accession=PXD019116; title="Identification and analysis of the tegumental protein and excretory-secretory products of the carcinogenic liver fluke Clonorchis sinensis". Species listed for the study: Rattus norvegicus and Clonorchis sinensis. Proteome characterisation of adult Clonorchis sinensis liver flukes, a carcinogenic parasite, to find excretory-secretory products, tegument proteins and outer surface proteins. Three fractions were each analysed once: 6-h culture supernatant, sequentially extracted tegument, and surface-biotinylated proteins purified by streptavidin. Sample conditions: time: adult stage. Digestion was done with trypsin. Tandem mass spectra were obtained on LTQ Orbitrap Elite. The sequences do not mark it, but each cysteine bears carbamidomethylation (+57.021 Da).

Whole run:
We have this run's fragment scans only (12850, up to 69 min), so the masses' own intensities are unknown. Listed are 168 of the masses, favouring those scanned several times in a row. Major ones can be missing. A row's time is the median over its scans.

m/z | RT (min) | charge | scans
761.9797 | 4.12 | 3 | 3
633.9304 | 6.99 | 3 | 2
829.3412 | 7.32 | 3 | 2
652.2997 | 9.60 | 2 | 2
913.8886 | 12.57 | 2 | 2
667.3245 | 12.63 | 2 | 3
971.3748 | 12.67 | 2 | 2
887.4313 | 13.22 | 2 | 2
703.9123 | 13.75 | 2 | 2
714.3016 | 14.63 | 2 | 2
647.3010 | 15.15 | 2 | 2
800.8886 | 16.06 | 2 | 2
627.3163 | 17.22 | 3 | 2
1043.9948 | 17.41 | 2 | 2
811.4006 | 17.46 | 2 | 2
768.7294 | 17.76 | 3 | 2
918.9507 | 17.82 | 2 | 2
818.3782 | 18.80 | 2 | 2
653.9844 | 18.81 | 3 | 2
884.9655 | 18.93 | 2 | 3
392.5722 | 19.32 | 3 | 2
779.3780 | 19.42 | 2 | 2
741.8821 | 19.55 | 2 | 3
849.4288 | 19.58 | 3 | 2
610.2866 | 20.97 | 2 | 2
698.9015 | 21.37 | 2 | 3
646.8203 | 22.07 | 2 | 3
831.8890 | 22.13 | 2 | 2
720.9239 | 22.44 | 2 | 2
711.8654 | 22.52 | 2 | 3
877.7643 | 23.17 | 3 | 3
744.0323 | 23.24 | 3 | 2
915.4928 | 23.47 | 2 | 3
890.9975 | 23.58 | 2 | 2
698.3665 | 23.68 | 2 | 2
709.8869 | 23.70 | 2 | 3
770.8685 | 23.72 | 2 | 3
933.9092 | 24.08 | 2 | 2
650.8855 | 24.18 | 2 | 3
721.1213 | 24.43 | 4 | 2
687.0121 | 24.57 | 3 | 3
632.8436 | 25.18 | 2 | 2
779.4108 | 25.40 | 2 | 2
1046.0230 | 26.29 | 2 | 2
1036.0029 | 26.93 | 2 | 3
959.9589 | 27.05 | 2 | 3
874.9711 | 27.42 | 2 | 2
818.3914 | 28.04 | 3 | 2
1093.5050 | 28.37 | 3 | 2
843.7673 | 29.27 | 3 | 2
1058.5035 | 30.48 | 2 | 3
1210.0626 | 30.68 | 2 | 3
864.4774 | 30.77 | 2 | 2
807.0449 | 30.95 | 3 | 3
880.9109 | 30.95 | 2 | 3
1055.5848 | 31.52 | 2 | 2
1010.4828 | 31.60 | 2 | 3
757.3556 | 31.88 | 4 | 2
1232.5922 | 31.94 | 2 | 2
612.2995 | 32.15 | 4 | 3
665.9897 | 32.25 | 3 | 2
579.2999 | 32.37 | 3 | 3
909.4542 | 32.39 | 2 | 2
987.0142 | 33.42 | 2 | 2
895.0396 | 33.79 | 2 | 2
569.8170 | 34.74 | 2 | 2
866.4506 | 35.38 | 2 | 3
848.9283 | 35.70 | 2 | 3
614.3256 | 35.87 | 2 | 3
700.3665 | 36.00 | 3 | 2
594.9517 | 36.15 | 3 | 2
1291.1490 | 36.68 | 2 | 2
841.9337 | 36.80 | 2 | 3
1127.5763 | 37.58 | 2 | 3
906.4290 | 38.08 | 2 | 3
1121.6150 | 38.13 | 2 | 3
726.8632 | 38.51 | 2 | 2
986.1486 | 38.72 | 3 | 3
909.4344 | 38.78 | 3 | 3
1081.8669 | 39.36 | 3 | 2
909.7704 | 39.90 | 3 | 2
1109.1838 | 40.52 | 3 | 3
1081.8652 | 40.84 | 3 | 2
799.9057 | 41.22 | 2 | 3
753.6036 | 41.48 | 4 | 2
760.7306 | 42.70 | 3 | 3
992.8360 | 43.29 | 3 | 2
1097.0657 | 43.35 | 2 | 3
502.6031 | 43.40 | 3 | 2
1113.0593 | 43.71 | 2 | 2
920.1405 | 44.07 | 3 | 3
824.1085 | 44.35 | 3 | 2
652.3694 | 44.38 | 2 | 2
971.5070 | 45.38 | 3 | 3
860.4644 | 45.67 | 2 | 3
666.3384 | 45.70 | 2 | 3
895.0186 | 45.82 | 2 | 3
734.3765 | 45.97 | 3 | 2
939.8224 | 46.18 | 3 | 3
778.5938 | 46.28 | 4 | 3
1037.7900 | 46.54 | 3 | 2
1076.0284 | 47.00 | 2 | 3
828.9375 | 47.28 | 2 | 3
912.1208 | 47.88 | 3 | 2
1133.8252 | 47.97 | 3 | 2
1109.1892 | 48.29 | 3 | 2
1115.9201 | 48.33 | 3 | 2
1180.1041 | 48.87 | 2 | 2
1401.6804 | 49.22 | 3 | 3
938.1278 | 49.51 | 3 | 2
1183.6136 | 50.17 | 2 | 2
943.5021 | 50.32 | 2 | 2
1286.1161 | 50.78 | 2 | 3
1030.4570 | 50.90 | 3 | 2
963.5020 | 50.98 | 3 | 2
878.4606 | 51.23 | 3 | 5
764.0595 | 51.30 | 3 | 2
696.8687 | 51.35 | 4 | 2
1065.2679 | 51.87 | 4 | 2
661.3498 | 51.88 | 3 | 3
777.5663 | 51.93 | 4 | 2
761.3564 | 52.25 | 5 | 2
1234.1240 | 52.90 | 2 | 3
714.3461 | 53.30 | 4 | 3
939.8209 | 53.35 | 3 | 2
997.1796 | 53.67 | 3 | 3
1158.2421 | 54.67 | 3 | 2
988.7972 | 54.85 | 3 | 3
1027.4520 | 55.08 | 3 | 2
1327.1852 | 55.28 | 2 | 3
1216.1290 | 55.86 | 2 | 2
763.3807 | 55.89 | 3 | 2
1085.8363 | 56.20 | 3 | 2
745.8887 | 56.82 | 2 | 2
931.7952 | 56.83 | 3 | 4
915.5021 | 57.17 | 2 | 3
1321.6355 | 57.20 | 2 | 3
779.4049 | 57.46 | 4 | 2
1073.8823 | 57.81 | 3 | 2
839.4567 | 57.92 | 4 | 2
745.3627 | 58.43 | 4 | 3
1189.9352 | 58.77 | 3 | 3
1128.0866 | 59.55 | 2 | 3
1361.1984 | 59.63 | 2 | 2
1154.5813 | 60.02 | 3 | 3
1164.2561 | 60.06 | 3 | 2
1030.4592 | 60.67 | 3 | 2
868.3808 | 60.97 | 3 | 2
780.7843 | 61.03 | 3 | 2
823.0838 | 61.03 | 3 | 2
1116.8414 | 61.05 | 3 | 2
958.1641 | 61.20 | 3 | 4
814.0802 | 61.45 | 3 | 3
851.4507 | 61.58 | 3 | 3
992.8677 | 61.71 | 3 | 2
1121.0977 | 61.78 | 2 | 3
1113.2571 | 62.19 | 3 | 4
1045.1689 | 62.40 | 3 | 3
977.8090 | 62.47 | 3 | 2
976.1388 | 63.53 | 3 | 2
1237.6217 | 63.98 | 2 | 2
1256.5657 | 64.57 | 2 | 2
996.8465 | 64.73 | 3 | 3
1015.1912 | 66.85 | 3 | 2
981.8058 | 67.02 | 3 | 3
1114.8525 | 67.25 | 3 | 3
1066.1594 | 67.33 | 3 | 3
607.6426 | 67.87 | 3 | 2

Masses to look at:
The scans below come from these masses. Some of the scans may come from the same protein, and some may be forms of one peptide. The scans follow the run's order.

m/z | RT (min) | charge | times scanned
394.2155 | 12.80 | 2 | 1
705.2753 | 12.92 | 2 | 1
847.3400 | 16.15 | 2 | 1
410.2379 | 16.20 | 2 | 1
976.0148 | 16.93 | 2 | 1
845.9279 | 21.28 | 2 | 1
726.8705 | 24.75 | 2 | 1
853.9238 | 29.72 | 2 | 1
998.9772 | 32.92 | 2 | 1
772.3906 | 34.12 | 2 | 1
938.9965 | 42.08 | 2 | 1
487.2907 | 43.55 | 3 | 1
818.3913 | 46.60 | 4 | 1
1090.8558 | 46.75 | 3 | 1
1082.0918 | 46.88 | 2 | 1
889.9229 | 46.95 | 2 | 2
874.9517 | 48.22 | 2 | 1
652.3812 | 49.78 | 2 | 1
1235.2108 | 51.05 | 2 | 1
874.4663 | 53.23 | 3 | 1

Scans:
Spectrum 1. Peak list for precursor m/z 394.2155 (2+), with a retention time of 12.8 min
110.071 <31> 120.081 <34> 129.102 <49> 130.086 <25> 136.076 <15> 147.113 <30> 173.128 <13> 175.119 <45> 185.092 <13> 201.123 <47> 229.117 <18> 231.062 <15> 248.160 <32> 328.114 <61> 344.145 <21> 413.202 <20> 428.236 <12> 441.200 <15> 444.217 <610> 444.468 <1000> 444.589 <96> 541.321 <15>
Matches:
#1 DPDIVTK: strong
From: Lebercilin (Lca5, Q5U2Y9, Rattus norvegicus)
Fragment ions: 129.102: y1-H2O; 130.086: y1-NH3; 147.113: y1; 185.092: a2; 248.160: y2; 328.114: b3; 413.202: a4; 441.200: b4

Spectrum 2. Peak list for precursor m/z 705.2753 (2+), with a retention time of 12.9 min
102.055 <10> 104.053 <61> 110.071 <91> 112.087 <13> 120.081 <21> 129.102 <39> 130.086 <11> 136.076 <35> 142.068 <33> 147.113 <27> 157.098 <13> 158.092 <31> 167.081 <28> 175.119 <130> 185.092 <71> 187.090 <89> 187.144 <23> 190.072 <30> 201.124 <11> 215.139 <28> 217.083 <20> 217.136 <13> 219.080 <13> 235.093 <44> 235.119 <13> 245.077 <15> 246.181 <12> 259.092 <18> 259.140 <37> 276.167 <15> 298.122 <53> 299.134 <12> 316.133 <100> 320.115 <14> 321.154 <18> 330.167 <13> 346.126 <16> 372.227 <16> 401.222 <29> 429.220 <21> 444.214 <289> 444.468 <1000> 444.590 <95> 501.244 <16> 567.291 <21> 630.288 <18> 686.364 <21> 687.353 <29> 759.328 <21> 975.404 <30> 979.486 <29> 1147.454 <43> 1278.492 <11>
Matches:
#1 MMGDSEEEYYR: very strong
From: glutathione transferase (CSKR_106968, O97096)
Fragment ions: 102.055: imm E; 104.053: imm M; 112.087: imm R-NH3; 136.076: imm Y; 158.092: y1-NH3; 175.119: y1; 235.093: a2; 245.077: b2-H2O; 321.154: y2-NH3; 501.244: y3; 630.288: y4; 759.328: y5; 975.404: y7; 1147.454: y9; 1278.492: y10

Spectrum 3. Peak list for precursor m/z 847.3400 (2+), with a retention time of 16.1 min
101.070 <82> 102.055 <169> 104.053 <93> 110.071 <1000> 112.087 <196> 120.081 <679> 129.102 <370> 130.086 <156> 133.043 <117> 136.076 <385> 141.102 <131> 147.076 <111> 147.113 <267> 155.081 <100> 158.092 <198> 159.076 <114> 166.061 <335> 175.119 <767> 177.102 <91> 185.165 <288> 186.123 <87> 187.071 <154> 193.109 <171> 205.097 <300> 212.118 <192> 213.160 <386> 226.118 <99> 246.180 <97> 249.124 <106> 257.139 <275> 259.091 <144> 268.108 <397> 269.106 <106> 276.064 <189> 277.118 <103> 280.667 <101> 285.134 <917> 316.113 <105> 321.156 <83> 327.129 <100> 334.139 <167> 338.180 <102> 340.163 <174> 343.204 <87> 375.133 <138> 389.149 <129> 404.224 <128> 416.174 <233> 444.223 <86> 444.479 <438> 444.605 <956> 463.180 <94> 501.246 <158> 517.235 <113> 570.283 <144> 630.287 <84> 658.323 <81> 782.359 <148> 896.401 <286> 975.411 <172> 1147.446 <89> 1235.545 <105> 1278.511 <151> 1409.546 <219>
Relative to scan 2, the neutral mass is about 284.13 Da heavier. Recurring here: that scan's y1, y3, y4, y7, y9 and y10.
Matches:
#1 FHMMGDSEEEYYR: very strong
From: glutathione transferase (CSKR_106968, O97096)
Fragment ions: 102.055: imm E; 104.053: imm M; 110.071: imm H; 112.087: imm R-NH3; 120.081: imm F; 136.076: imm Y; 158.092: y1-NH3; 175.119: y1; 257.139: a2; 285.134: b2; 321.156: y2-NH3; 338.180: y2; 416.174: b3; 501.246: y3; 630.287: y4; 975.411: y7; 1147.446: y9; 1278.511: y10; 1409.546: y11

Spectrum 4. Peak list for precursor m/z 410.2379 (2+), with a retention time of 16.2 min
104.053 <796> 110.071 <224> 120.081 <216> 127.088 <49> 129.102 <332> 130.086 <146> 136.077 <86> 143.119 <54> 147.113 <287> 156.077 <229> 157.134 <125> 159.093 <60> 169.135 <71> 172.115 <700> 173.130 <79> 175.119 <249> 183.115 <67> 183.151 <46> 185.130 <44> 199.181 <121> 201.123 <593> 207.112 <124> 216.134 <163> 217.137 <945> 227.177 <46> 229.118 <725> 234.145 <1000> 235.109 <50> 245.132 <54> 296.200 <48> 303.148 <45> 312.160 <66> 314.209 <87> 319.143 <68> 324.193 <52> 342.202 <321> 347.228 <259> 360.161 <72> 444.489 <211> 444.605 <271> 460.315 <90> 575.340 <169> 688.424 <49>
Matches:
#1 MLDLISK: very strong
From: glutathione transferase (CSKR_106968, O97096)
Fragment ions: 104.053: imm M; 129.102: y1-H2O; 130.086: y1-NH3; 147.113: y1; 173.130: IS-CO internal; 183.115: IS-H2O internal; 199.181: LI-CO internal; 201.123: IS internal; 216.134: y2-H2O; 217.137: a2; 227.177: LI internal; 229.118: LD internal; 234.145: y2; 245.132: b2; 314.209: LIS internal; 342.202: LDL internal; 347.228: y3; 360.161: b3; 460.315: y4; 575.340: y5; 688.424: y6

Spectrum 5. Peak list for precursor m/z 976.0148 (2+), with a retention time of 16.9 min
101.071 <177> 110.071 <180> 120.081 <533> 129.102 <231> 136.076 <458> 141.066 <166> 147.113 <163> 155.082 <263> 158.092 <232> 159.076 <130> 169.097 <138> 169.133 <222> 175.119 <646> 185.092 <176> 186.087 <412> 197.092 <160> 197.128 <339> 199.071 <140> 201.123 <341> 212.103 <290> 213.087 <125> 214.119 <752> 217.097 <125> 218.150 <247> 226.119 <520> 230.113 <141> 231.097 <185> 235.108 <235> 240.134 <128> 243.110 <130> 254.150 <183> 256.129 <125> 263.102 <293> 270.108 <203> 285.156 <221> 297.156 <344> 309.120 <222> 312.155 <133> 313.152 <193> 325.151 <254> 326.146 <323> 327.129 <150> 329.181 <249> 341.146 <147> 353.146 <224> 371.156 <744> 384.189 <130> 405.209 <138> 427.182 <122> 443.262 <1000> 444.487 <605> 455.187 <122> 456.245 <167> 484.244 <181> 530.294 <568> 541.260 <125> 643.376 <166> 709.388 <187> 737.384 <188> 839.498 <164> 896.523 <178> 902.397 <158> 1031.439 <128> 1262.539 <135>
Matches:
#1 VNAGTEPGTDLGPVISPQAK: strong
From: methylmalonate-semialdehyde dehydrogenase (CoA acylating) (CLF_107836, G7YR22)
Fragment ions: 101.071: imm Q; 129.102: y1-H2O; 147.113: y1; 197.092: b2-NH3; 201.123: y2-NH3; 212.103: AGT-H2O internal; 214.119: b2; 218.150: y2; 230.113: AGT internal; 243.110: NAG internal; 254.150: GPV internal; 256.129: PGT internal; 285.156: b3; 297.156: PQA internal; 313.152: SPQ internal; 325.151: b4-NH3; 329.181: y3-NH3; 371.156: PGTD internal; 384.189: SPQA internal; 443.262: y4; 484.244: PGTDL internal; 530.294: y5; 541.260: PGTDLG internal; 643.376: y6; 839.498: y8; 896.523: y9

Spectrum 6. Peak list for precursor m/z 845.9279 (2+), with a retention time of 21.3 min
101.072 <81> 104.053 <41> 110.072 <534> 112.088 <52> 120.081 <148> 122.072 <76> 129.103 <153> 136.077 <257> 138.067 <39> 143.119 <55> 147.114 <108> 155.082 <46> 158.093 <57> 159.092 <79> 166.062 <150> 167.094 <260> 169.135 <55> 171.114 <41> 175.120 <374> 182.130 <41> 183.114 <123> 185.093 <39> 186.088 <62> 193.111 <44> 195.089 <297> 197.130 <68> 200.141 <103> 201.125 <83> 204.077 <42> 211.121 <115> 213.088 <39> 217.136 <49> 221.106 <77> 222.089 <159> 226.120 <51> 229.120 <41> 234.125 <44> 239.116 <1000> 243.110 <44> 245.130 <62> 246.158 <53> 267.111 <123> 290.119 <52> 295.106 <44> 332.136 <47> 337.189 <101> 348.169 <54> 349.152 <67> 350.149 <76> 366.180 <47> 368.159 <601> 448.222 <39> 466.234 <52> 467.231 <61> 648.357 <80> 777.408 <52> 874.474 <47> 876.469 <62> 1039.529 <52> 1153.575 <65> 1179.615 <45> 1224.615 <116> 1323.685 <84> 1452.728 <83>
Matches:
#1 THEVANYVESMAIAR: very strong
From: glutathione transferase (CSKR_106968, O97096)
Fragment ions: 104.053: imm M; 110.072: imm H; 112.088: imm R-NH3; 136.077: imm Y; 143.119: VA-CO internal; 158.093: y1-NH3; 171.114: VA internal; 175.120: y1; 186.088: AN internal; 201.125: EV-CO internal; 211.121: a2; 221.106: b2-H2O; 229.120: EV internal; 239.116: b2; 246.158: y2; 267.111: HE internal; 290.119: SMA internal; 348.169: HEV-H2O internal; 349.152: ANY internal; 350.149: b3-H2O; 366.180: HEV internal; 368.159: b3; 448.222: VANY internal; 467.231: b4; 648.357: y6; 777.408: y7; 876.469: y8; 1039.529: y9; 1153.575: y10; 1224.615: y11; 1323.685: y12; 1452.728: y13

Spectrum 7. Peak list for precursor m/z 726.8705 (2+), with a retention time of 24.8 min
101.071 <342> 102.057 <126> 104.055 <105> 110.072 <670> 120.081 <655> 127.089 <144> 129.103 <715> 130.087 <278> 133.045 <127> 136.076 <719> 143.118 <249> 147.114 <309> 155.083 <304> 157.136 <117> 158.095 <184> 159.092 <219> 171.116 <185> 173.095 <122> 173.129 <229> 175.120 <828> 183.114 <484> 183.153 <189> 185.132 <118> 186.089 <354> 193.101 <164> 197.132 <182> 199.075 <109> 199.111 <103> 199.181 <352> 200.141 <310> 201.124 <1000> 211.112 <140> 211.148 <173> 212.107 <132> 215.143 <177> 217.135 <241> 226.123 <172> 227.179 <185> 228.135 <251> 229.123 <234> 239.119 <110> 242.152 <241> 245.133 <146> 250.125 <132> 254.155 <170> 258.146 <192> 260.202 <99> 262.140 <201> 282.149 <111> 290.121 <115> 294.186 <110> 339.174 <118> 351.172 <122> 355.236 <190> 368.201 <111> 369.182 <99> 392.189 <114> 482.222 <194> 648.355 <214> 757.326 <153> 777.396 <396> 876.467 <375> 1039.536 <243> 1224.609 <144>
Against scan 6, this peptide measures about 238.11 Da lighter. The peaks in common include scan 6's y1, y6, y7, y8, y9 and y11. Moved by the same mass: scan 6's b4 to 229.123 (b2 here).
Matches:
#1 EVANYVESMAIAR: very strong
From: glutathione transferase (CSKR_106968, O97096)
Fragment ions: 102.057: a1; 104.055: imm M; 136.076: imm Y; 158.095: y1-NH3; 175.120: y1; 201.124: a2; 211.112: b2-H2O; 229.123: b2; 282.149: b3-H2O; 290.121: SMA internal; 648.355: y6; 777.396: y7; 876.467: y8; 1039.536: y9; 1224.609: y11

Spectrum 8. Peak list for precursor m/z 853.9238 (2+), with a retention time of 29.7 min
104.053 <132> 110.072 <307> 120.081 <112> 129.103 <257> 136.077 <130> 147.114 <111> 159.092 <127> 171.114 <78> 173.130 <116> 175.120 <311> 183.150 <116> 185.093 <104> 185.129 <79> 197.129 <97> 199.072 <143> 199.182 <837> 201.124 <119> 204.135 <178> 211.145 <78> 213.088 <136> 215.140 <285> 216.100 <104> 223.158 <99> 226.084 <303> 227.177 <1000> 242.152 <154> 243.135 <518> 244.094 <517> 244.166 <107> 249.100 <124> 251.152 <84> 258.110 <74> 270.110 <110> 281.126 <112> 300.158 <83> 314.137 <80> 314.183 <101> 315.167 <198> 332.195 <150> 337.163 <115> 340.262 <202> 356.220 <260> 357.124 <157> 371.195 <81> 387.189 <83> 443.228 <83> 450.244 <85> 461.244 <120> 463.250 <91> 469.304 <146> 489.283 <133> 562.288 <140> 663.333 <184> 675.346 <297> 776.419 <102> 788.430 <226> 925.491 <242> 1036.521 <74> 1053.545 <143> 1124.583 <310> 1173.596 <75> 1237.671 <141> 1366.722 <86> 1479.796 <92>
Matches:
#1 ENMSDLAAVITTEQGK: very strong
From: methylmalonate-semialdehyde dehydrogenase (CoA acylating) (CLF_107836, G7YR22)
Fragment ions: 104.053: imm M; 129.103: y1-H2O; 147.114: y1; 204.135: y2; 216.100: a2; 226.084: b2-H2O; 242.152: AAV internal; 244.094: b2; 300.158: DLA internal; 314.183: y3-H2O; 315.167: y3-NH3; 332.195: y3; 357.124: b3-H2O; 371.195: DLAA internal; 387.189: SDLA internal; 443.228: y4-H2O; 562.288: y5; 663.333: y6; 776.419: y7

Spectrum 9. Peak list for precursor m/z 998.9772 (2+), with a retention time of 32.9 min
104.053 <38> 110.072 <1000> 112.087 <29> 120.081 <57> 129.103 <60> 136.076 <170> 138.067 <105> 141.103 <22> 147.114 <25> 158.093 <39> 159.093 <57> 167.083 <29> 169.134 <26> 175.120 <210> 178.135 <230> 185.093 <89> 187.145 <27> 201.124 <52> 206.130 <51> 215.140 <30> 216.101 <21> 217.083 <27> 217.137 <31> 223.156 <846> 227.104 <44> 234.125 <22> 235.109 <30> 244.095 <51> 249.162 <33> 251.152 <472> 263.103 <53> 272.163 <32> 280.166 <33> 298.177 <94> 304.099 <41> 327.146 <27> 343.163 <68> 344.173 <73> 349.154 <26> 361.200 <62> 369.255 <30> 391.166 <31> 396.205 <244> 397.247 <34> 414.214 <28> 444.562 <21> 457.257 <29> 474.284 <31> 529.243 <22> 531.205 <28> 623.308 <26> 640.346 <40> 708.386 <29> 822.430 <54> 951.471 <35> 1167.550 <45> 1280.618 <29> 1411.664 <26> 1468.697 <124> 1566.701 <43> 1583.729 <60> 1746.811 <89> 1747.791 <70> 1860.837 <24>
Matches: unknown

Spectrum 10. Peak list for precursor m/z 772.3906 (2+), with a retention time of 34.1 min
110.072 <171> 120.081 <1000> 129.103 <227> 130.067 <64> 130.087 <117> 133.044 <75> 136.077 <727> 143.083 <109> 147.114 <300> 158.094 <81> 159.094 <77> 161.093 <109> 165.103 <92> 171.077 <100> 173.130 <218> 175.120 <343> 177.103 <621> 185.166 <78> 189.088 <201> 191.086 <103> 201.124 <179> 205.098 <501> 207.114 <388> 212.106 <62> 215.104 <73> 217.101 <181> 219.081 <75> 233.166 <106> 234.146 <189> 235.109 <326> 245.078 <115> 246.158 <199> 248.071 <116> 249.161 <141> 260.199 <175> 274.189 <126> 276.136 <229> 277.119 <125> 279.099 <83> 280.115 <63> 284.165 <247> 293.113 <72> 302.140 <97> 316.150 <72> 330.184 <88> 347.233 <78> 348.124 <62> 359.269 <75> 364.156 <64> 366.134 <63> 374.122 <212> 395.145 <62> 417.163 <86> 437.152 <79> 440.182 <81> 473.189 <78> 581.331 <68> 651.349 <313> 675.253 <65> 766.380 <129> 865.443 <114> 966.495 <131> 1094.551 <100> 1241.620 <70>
Matches:
#1 FSLYDSVDEEVLK: strong
From: F-ATPase gamma subunit (CSKR_100885, A0A8T1MGA3)
Fragment ions: 120.081: imm F; 129.103: y1-H2O; 130.087: y1-NH3; 136.077: imm Y; 147.114: y1; 207.114: a2; 217.101: b2-H2O; 235.109: b2; 260.199: y2; 330.184: b3-H2O; 359.269: y3; 374.122: DEE internal; 417.163: DSVD internal; 473.189: VDEE internal

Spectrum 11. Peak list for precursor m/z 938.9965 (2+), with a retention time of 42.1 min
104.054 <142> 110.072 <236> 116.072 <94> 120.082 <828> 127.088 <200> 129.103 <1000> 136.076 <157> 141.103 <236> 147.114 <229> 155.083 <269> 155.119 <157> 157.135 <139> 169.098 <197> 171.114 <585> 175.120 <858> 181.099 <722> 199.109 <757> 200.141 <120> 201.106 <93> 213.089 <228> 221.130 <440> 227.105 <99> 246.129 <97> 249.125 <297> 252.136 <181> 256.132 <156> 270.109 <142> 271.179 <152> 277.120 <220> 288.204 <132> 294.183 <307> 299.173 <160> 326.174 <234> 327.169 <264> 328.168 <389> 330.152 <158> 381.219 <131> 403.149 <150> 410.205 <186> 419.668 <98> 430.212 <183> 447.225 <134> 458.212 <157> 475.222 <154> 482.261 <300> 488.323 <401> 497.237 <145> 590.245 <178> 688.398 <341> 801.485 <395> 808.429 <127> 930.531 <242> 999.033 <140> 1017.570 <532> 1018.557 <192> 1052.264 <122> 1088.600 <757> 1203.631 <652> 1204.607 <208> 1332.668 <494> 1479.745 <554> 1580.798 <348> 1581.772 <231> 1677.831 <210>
Matches:
#1 KAPTFEDASEIAESILR: very strong
From: F-ATPase gamma subunit (CSKR_100885, A0A8T1MGA3)
Fragment ions: 120.082: imm F; 175.120: y1; 200.141: b2; 271.179: y2-NH3; 288.204: y2; 381.219: b4-NH3; 403.149: EDAS internal; 475.222: PTFE internal; 488.323: y4; 688.398: y6; 801.485: y7; 930.531: y8; 1017.570: y9; 1088.600: y10; 1203.631: y11; 1332.668: y12; 1479.745: y13; 1580.798: y14; 1677.831: y15

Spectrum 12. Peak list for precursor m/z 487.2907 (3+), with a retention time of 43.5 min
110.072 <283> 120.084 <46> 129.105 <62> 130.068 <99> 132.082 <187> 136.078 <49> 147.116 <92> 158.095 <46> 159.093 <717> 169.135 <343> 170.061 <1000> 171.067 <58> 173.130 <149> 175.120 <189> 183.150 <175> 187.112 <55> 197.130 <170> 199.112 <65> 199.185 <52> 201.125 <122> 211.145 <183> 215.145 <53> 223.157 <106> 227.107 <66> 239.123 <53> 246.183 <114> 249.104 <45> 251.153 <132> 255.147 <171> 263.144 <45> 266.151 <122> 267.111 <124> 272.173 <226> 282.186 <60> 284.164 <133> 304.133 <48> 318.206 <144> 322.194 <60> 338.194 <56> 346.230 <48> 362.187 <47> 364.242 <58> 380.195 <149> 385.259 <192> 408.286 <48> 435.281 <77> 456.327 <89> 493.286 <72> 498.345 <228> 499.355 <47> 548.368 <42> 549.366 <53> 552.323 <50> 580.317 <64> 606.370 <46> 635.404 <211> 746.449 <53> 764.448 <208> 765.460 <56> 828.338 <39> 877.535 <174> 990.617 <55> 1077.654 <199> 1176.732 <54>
Matches:
#1 WPVSLLEHILPR: very strong
From: Alpha-1,4 glucan phosphorylase (CSKR_112756, A0A8T1MUY1)
Fragment ions: 110.072: imm H; 158.095: y1-NH3; 159.093: imm W; 175.120: y1; 255.147: y2-NH3; 266.151: PVS-H2O internal; 272.173: y2; 284.164: PVS internal; 318.206: y5 2+; 362.187: LEH-H2O internal; 380.195: LEH internal; 385.259: y3; 498.345: y4; 635.404: y5; 764.448: y6; 877.535: y7; 990.617: y8; 1077.654: y9

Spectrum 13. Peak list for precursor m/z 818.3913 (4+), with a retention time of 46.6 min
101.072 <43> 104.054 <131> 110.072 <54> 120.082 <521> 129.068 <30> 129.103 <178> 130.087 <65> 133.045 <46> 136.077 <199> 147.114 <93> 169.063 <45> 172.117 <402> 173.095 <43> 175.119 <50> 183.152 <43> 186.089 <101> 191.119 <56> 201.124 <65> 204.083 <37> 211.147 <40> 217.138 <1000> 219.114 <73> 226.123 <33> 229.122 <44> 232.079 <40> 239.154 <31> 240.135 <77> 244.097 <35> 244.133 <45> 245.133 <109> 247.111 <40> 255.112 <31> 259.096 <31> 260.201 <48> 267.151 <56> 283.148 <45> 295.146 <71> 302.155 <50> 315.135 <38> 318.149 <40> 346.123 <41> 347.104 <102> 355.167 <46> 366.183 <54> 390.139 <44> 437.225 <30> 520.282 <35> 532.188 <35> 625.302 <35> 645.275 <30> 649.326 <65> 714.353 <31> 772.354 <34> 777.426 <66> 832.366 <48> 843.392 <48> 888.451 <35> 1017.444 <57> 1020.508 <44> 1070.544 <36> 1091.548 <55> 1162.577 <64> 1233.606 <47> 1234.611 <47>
Matches:
#1 MIGQCADLDKEFYTAFFAAADQKEEMLK: strong
From: glutathione transferase (CSKR_106968, O97096)
Fragment ions: 101.072: imm Q; 104.054: imm M; 120.082: imm F; 129.103: y1-H2O; 130.087: y1-NH3; 133.045: imm C(cam); 136.077: imm Y; 147.114: y1; 173.095: TA internal; 186.089: GQ internal; 191.119: AF-CO internal; 201.124: DL-CO internal; 217.138: a2; 219.114: AF internal; 229.122: DL internal; 244.097: DQ internal; 244.133: DK internal; 245.133: b2; 259.096: EE internal; 260.201: y2; 267.151: FF-CO internal; 295.146: FF internal; 302.155: b3; 347.104: CAD internal; 366.183: AFF internal; 390.139: EEM internal; 520.282: y4; 649.326: y5; 777.426: y6; 888.451: y7-NH3; 1020.508: y8; 1091.548: y9; 1162.577: y10

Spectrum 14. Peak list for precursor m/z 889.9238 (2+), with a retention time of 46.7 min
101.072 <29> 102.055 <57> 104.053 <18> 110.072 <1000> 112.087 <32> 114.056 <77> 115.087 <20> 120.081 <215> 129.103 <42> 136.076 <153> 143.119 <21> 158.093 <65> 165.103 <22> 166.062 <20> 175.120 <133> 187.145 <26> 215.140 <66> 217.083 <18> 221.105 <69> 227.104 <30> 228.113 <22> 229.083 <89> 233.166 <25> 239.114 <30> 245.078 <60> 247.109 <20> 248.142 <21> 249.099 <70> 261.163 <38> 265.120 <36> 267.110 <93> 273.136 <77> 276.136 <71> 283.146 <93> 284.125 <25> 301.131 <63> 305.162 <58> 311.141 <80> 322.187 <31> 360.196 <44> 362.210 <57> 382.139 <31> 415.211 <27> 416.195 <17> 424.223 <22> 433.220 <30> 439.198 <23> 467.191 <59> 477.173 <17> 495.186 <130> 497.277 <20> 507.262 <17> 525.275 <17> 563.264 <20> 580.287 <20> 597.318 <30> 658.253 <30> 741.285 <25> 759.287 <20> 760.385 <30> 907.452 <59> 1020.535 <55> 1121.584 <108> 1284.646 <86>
Matches:
#1 (ac)-ADEHYTLFYFQFR: very strong
From: glutathione transferase (CSKR_106968, O97096)
Fragment ions: 101.072: imm Q; 102.055: imm E; 110.072: imm H; 112.087: imm R-NH3; 114.056: b1; 120.081: imm F; 136.076: imm Y; 158.093: y1-NH3; 175.120: y1; 187.145: TL-CO internal; 215.140: TL internal; 217.083: DE-CO internal; 229.083: b2; 233.166: LF-CO internal; 239.114: EH-CO internal; 245.078: DE internal; 247.109: YT-H2O internal; 248.142: FQ-CO internal; 249.099: EH-H2O internal; 261.163: LF internal; 265.120: YT internal; 267.110: EH internal; 273.136: HY-CO internal; 276.136: FQ internal; 283.146: FY-CO internal; 301.131: HY internal; 305.162: y2-NH3; 311.141: FY internal; 322.187: y2; 362.210: TLF internal; 382.139: DEH internal; 424.223: LFY internal; 433.220: y3-NH3; 439.198: YFQ internal; 467.191: a4; 477.173: b4-H2O; 495.186: b4; 525.275: YTLF internal; 580.287: y4-NH3; 597.318: y4; 658.253: b5; 741.285: b6-H2O; 760.385: y5; 907.452: y6; 1020.535: y7; 1121.584: y8; 1284.646: y9

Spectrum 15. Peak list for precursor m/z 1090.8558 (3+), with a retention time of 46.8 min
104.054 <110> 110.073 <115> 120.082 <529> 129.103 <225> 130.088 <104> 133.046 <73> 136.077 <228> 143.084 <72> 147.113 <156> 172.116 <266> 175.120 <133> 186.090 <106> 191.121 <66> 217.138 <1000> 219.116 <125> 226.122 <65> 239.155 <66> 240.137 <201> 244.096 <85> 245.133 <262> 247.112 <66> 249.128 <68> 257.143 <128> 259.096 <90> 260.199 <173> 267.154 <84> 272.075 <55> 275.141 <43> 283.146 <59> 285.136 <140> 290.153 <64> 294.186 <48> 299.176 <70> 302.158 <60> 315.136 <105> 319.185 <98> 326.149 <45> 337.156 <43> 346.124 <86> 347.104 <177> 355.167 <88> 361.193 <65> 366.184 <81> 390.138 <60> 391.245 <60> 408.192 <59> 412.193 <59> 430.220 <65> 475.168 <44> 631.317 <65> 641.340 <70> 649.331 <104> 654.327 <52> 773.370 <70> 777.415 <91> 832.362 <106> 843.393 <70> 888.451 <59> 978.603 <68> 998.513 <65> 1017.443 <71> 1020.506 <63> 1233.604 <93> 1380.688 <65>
Same neutral mass as scan 13, in a different charge state and at about the same time. Recurring here: that scan's b2, b3, y1, y2, y5, y6 and y8.
Matches:
#1 MIGQCADLDKEFYTAFFAAADQKEEMLK: strong
From: glutathione transferase (CSKR_106968, O97096)
Fragment ions: 104.054: imm M; 120.082: imm F; 129.103: y1-H2O; 130.088: y1-NH3; 136.077: imm Y; 143.084: AA internal; 147.113: y1; 186.090: GQ internal; 191.121: AF-CO internal; 217.138: a2; 219.116: AF internal; 244.096: DQ internal; 245.133: b2; 259.096: EE internal; 260.199: y2; 290.153: FAA internal; 302.158: b3; 347.104: CAD internal; 366.184: AFF internal; 390.138: EEM internal; 391.245: y3; 412.193: b4-H2O; 430.220: b4; 631.317: y5-H2O; 649.331: y5; 777.415: y6; 888.451: y7-NH3; 1020.506: y8; 1233.604: y11; 1380.688: y12

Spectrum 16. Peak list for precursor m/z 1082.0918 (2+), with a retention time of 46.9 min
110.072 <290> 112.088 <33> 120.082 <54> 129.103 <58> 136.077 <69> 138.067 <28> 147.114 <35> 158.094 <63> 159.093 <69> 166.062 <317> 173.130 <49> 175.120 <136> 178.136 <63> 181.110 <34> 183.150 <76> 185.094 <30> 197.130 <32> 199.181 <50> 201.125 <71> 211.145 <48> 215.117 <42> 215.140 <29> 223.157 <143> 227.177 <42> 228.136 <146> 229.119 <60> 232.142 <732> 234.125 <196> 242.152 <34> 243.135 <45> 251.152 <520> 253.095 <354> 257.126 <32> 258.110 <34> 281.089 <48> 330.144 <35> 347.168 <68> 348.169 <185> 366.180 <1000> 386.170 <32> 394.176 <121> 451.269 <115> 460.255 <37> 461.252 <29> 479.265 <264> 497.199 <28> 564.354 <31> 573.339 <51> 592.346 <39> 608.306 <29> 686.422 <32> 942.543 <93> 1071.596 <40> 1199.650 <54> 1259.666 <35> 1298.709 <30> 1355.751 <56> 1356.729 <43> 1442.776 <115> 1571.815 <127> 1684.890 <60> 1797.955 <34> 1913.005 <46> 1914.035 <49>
Matches:
#1 IHDLIESGVQEGAQLLLDGR: very strong
From: methylmalonate-semialdehyde dehydrogenase (CoA acylating) (CLF_107836, G7YR22)
Fragment ions: 110.072: imm H; 112.088: imm R-NH3; 158.094: y1-NH3; 175.120: y1; 199.181: LI-CO internal; 201.125: DL-CO internal; 215.117: y2-NH3; 215.140: IE-CO internal; 223.157: a2; 227.177: LI internal; 228.136: VQ internal; 229.119: DL internal; 232.142: y2; 242.152: QL internal; 243.135: IE internal; 251.152: b2; 253.095: HD internal; 257.126: GAQ internal; 258.110: QE internal; 330.144: y3-NH3; 347.168: y3; 348.169: b3-H2O; 366.180: b3; 386.170: QEGA internal; 451.269: a4; 460.255: y4; 461.252: b4-H2O; 479.265: b4; 564.354: a5; 573.339: y5; 592.346: b5; 686.422: y6; 942.543: y9; 1071.596: y10; 1199.650: y11; 1298.709: y12; 1355.751: y13; 1442.776: y14; 1571.815: y15; 1684.890: y16; 1797.955: y17; 1913.005: y18; 1914.035: b18-H2O

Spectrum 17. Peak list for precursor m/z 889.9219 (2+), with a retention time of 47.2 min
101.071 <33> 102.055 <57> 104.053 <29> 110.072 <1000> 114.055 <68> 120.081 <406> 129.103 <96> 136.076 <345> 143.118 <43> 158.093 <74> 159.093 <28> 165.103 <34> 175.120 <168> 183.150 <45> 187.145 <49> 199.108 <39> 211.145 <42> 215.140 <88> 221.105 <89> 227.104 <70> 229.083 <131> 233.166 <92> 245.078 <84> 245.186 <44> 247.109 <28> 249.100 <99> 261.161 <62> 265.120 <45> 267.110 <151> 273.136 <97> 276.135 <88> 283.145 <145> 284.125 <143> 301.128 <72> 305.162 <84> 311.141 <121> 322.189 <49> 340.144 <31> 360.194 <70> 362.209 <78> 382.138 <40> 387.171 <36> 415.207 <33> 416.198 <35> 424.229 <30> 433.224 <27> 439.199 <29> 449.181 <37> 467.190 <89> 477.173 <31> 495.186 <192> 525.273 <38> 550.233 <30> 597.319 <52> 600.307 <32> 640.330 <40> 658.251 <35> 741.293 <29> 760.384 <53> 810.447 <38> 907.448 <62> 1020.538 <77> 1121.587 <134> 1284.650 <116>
The same precursor as scan 14. The peaks in common include scan 14's y1, y2, y4, y5, y6, y7, y8 and y9.
Matches:
#1 (ac)-ADEHYTLFYFQFR: very strong
From: glutathione transferase (CSKR_106968, O97096)
Fragment ions: 101.071: imm Q; 102.055: imm E; 110.072: imm H; 114.055: b1; 120.081: imm F; 136.076: imm Y; 158.093: y1-NH3; 175.120: y1; 187.145: TL-CO internal; 215.140: TL internal; 229.083: b2; 233.166: LF-CO internal; 245.078: DE internal; 247.109: YT-H2O internal; 249.100: EH-H2O internal; 261.161: LF internal; 265.120: YT internal; 267.110: EH internal; 276.135: FQ internal; 283.145: FY-CO internal; 305.162: y2-NH3; 311.141: FY internal; 322.189: y2; 362.209: TLF internal; 382.138: DEH internal; 424.229: LFY internal; 433.224: y3-NH3; 439.199: YFQ internal; 467.190: a4; 477.173: b4-H2O; 495.186: b4; 525.273: YTLF internal; 597.319: y4; 658.251: b5; 741.293: b6-H2O; 760.384: y5; 907.448: y6; 1020.538: y7; 1121.587: y8; 1284.650: y9

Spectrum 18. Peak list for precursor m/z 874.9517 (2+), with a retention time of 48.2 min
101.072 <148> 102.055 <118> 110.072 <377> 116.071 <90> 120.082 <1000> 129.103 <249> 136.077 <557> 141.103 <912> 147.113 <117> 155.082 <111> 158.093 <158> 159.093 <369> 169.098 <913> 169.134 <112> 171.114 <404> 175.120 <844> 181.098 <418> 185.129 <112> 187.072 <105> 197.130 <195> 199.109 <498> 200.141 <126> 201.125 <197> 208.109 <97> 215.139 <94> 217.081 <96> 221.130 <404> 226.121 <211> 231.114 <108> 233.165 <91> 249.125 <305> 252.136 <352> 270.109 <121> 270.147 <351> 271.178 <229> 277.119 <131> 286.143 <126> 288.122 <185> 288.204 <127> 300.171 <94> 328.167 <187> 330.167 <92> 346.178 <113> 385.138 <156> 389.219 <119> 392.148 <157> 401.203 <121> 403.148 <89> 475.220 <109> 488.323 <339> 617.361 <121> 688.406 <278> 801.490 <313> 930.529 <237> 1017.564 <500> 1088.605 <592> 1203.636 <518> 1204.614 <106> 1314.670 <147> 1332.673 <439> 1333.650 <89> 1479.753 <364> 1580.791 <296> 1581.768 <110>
Against scan 11, the neutral mass is about 128.09 Da lighter. The peaks in common include scan 11's y7, y8, y9, y10, y11, y12, y13 and y14.
Matches:
#1 APTFEDASEIAESILR: very strong
From: F-ATPase gamma subunit (CSKR_100885, A0A8T1MGA3)
Fragment ions: 102.055: imm E; 120.082: imm F; 141.103: a2; 158.093: y1-NH3; 169.098: b2; 171.114: PT-CO internal; 175.120: y1; 181.098: PT-H2O internal; 185.129: IA internal; 187.072: DA internal; 199.109: PT internal; 201.125: SI internal; 217.081: SE internal; 221.130: TF-CO internal; 231.114: TF-H2O internal; 249.125: TF internal; 252.136: b3-H2O; 270.109: ASE-H2O internal; 270.147: b3; 271.178: y2-NH3; 277.119: FE internal; 288.122: ASE internal; 288.204: y2; 328.167: PTF-H2O internal; 330.167: SEI internal; 346.178: PTF internal; 392.148: FED internal; 401.203: ASEI internal; 403.148: EDAS internal; 475.220: PTFE internal; 488.323: y4; 617.361: y5; 688.406: y6; 801.490: y7; 930.529: y8; 1017.564: y9; 1088.605: y10; 1203.636: y11; 1314.670: y12-H2O; 1332.673: y12; 1479.753: y13; 1580.791: y14

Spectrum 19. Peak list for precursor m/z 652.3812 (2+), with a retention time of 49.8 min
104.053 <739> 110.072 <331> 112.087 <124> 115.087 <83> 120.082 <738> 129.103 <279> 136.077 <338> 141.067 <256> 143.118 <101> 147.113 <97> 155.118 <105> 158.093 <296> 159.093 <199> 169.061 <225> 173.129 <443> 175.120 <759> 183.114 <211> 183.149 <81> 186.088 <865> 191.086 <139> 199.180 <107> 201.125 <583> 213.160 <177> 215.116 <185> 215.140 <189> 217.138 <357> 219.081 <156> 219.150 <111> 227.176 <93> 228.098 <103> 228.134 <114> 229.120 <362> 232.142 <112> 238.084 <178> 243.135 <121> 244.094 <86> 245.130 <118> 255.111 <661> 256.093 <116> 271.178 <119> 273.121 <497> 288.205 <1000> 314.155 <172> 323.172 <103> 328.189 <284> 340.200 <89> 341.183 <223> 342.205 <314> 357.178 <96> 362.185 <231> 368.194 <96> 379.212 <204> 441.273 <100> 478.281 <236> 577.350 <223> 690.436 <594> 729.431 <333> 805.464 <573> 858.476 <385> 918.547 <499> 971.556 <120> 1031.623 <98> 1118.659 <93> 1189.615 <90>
Matches: no confident match

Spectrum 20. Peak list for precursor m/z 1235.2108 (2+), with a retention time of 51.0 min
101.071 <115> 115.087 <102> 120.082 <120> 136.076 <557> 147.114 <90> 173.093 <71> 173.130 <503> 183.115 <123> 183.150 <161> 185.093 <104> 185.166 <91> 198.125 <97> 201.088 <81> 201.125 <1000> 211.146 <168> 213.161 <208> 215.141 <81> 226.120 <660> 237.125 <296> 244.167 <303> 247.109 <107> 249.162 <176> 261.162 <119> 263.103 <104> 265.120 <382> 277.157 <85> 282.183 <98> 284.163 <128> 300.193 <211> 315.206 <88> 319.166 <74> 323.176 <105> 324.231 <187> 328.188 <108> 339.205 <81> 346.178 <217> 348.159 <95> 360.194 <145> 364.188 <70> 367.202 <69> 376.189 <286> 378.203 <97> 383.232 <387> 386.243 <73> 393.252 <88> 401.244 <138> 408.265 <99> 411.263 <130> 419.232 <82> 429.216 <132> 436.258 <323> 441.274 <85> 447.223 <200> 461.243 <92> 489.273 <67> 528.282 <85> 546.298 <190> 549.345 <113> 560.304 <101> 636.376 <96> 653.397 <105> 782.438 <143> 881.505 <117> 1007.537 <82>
Matches:
#1 TVVTYITTPQPILSLEEVVAAPK: moderate
From: F-ATPase gamma subunit (CSKR_100885, A0A8T1MGA3), if the peptide is right
Fragment ions: 101.071: imm Q; 136.076: imm Y; 147.114: y1; 173.130: a2; 183.115: b2-H2O; 201.125: b2; 244.167: y2; 282.183: b3-H2O; 300.193: b3; 315.206: y3; 323.176: PQP internal; 324.231: PIL internal; 328.188: EVV internal; 339.205: QPI internal; 346.178: VTY-H2O internal; 360.194: TYI-H2O internal; 364.188: VTY internal; 378.203: TYI internal; 383.232: b4-H2O; 386.243: y4; 401.244: b4; 411.263: PILS internal; 436.258: PQPI internal; 546.298: b5-H2O; 549.345: PQPIL internal; 636.376: PQPILS internal

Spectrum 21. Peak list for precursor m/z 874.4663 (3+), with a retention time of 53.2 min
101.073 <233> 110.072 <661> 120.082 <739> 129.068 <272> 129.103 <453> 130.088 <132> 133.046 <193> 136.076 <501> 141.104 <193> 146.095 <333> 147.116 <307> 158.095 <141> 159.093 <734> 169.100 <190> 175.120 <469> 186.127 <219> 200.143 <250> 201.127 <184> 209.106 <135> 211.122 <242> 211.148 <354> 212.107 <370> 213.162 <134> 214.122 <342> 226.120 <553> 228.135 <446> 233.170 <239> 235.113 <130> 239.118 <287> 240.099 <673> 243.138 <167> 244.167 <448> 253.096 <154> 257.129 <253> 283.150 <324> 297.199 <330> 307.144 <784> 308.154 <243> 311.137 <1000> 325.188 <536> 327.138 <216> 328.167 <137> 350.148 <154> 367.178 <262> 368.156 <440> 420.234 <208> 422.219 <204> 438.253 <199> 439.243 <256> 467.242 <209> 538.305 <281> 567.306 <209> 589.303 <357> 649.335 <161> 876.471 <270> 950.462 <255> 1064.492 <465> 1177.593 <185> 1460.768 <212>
Matches:
#1 QQAGVPAGVVNVIHGAEEAVQFICK: strong
From: methylmalonate-semialdehyde dehydrogenase (CoA acylating) (CLF_107836, G7YR22)
Fragment ions: 101.073: a1; 110.072: imm H; 120.082: imm F; 129.103: y1-H2O; 130.088: y1-NH3; 133.046: imm C(cam); 147.116: y1; 239.118: b2-H2O; 240.099: b2-NH3; 257.129: b2; 311.137: b3-NH3; 328.167: b3; 367.178: b4-H2O; 420.234: y3; 538.305: PAGVVN internal; 567.306: y4

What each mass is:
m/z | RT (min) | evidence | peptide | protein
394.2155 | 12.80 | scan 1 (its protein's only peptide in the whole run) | DPDIVTK | Lca5 (rests on one peptide)
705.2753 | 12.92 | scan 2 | MMGDSEEEYYR | glutathione transferase (O97096)
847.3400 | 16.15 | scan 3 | FHMMGDSEEEYYR | glutathione transferase (O97096)
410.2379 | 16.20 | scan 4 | MLDLISK | glutathione transferase (O97096)
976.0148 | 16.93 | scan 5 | VNAGTEPGTDLGPVISPQAK | methylmalonate-semialdehyde dehydrogenase (CoA acylating) (G7YR22)
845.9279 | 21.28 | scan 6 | THEVANYVESMAIAR | glutathione transferase (O97096)
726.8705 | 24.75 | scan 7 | EVANYVESMAIAR | glutathione transferase (O97096)
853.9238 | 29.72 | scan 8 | ENMSDLAAVITTEQGK | methylmalonate-semialdehyde dehydrogenase (CoA acylating) (G7YR22)
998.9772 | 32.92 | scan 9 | unassigned | -
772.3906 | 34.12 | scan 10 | FSLYDSVDEEVLK | F-ATPase gamma subunit (A0A8T1MGA3)
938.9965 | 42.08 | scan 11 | KAPTFEDASEIAESILR | F-ATPase gamma subunit (A0A8T1MGA3)
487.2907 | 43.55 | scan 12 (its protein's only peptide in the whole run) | WPVSLLEHILPR | Alpha-1,4 glucan phosphorylase (A0A8T1MUY1) (rests on one peptide)
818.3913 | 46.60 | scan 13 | MIGQCADLDKEFYTAFFAAADQKEEMLK | glutathione transferase (O97096)
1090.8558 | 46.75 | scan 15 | MIGQCADLDKEFYTAFFAAADQKEEMLK | glutathione transferase (O97096)
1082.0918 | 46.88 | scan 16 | IHDLIESGVQEGAQLLLDGR | methylmalonate-semialdehyde dehydrogenase (CoA acylating) (G7YR22)
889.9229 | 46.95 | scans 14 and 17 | (ac)-ADEHYTLFYFQFR | glutathione transferase (O97096)
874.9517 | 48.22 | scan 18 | APTFEDASEIAESILR | F-ATPase gamma subunit (A0A8T1MGA3)
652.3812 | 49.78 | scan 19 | unassigned | -
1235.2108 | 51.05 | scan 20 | TVVTYITTPQPILSLEEVVAAPK (uncertain) | F-ATPase gamma subunit (A0A8T1MGA3), if the peptide is right
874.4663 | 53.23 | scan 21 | QQAGVPAGVVNVIHGAEEAVQFICK | methylmalonate-semialdehyde dehydrogenase (CoA acylating) (G7YR22)

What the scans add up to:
- Scans 2, 3, 4, 6, 7, 13, 14, 15 and 17: 7 peptides of glutathione transferase (CSKR_106968, O97096). These scans cover residues 2-14, 63-77, 83-95, 99-126 and 136-142 of its 212 residues.
- Scans 5, 8, 16 and 21: 4 peptides of methylmalonate-semialdehyde dehydrogenase (CoA acylating) (CLF_107836, G7YR22). These scans cover residues 36-51, 148-172, 267-286 and 289-308 of its 456 residues.
- Scans 10, 11 and 18: 3 peptides of F-ATPase gamma subunit (CSKR_100885, A0A8T1MGA3). These scans cover residues 155-171 and 211-223 of its 540 residues. Scan 20 may belong here too.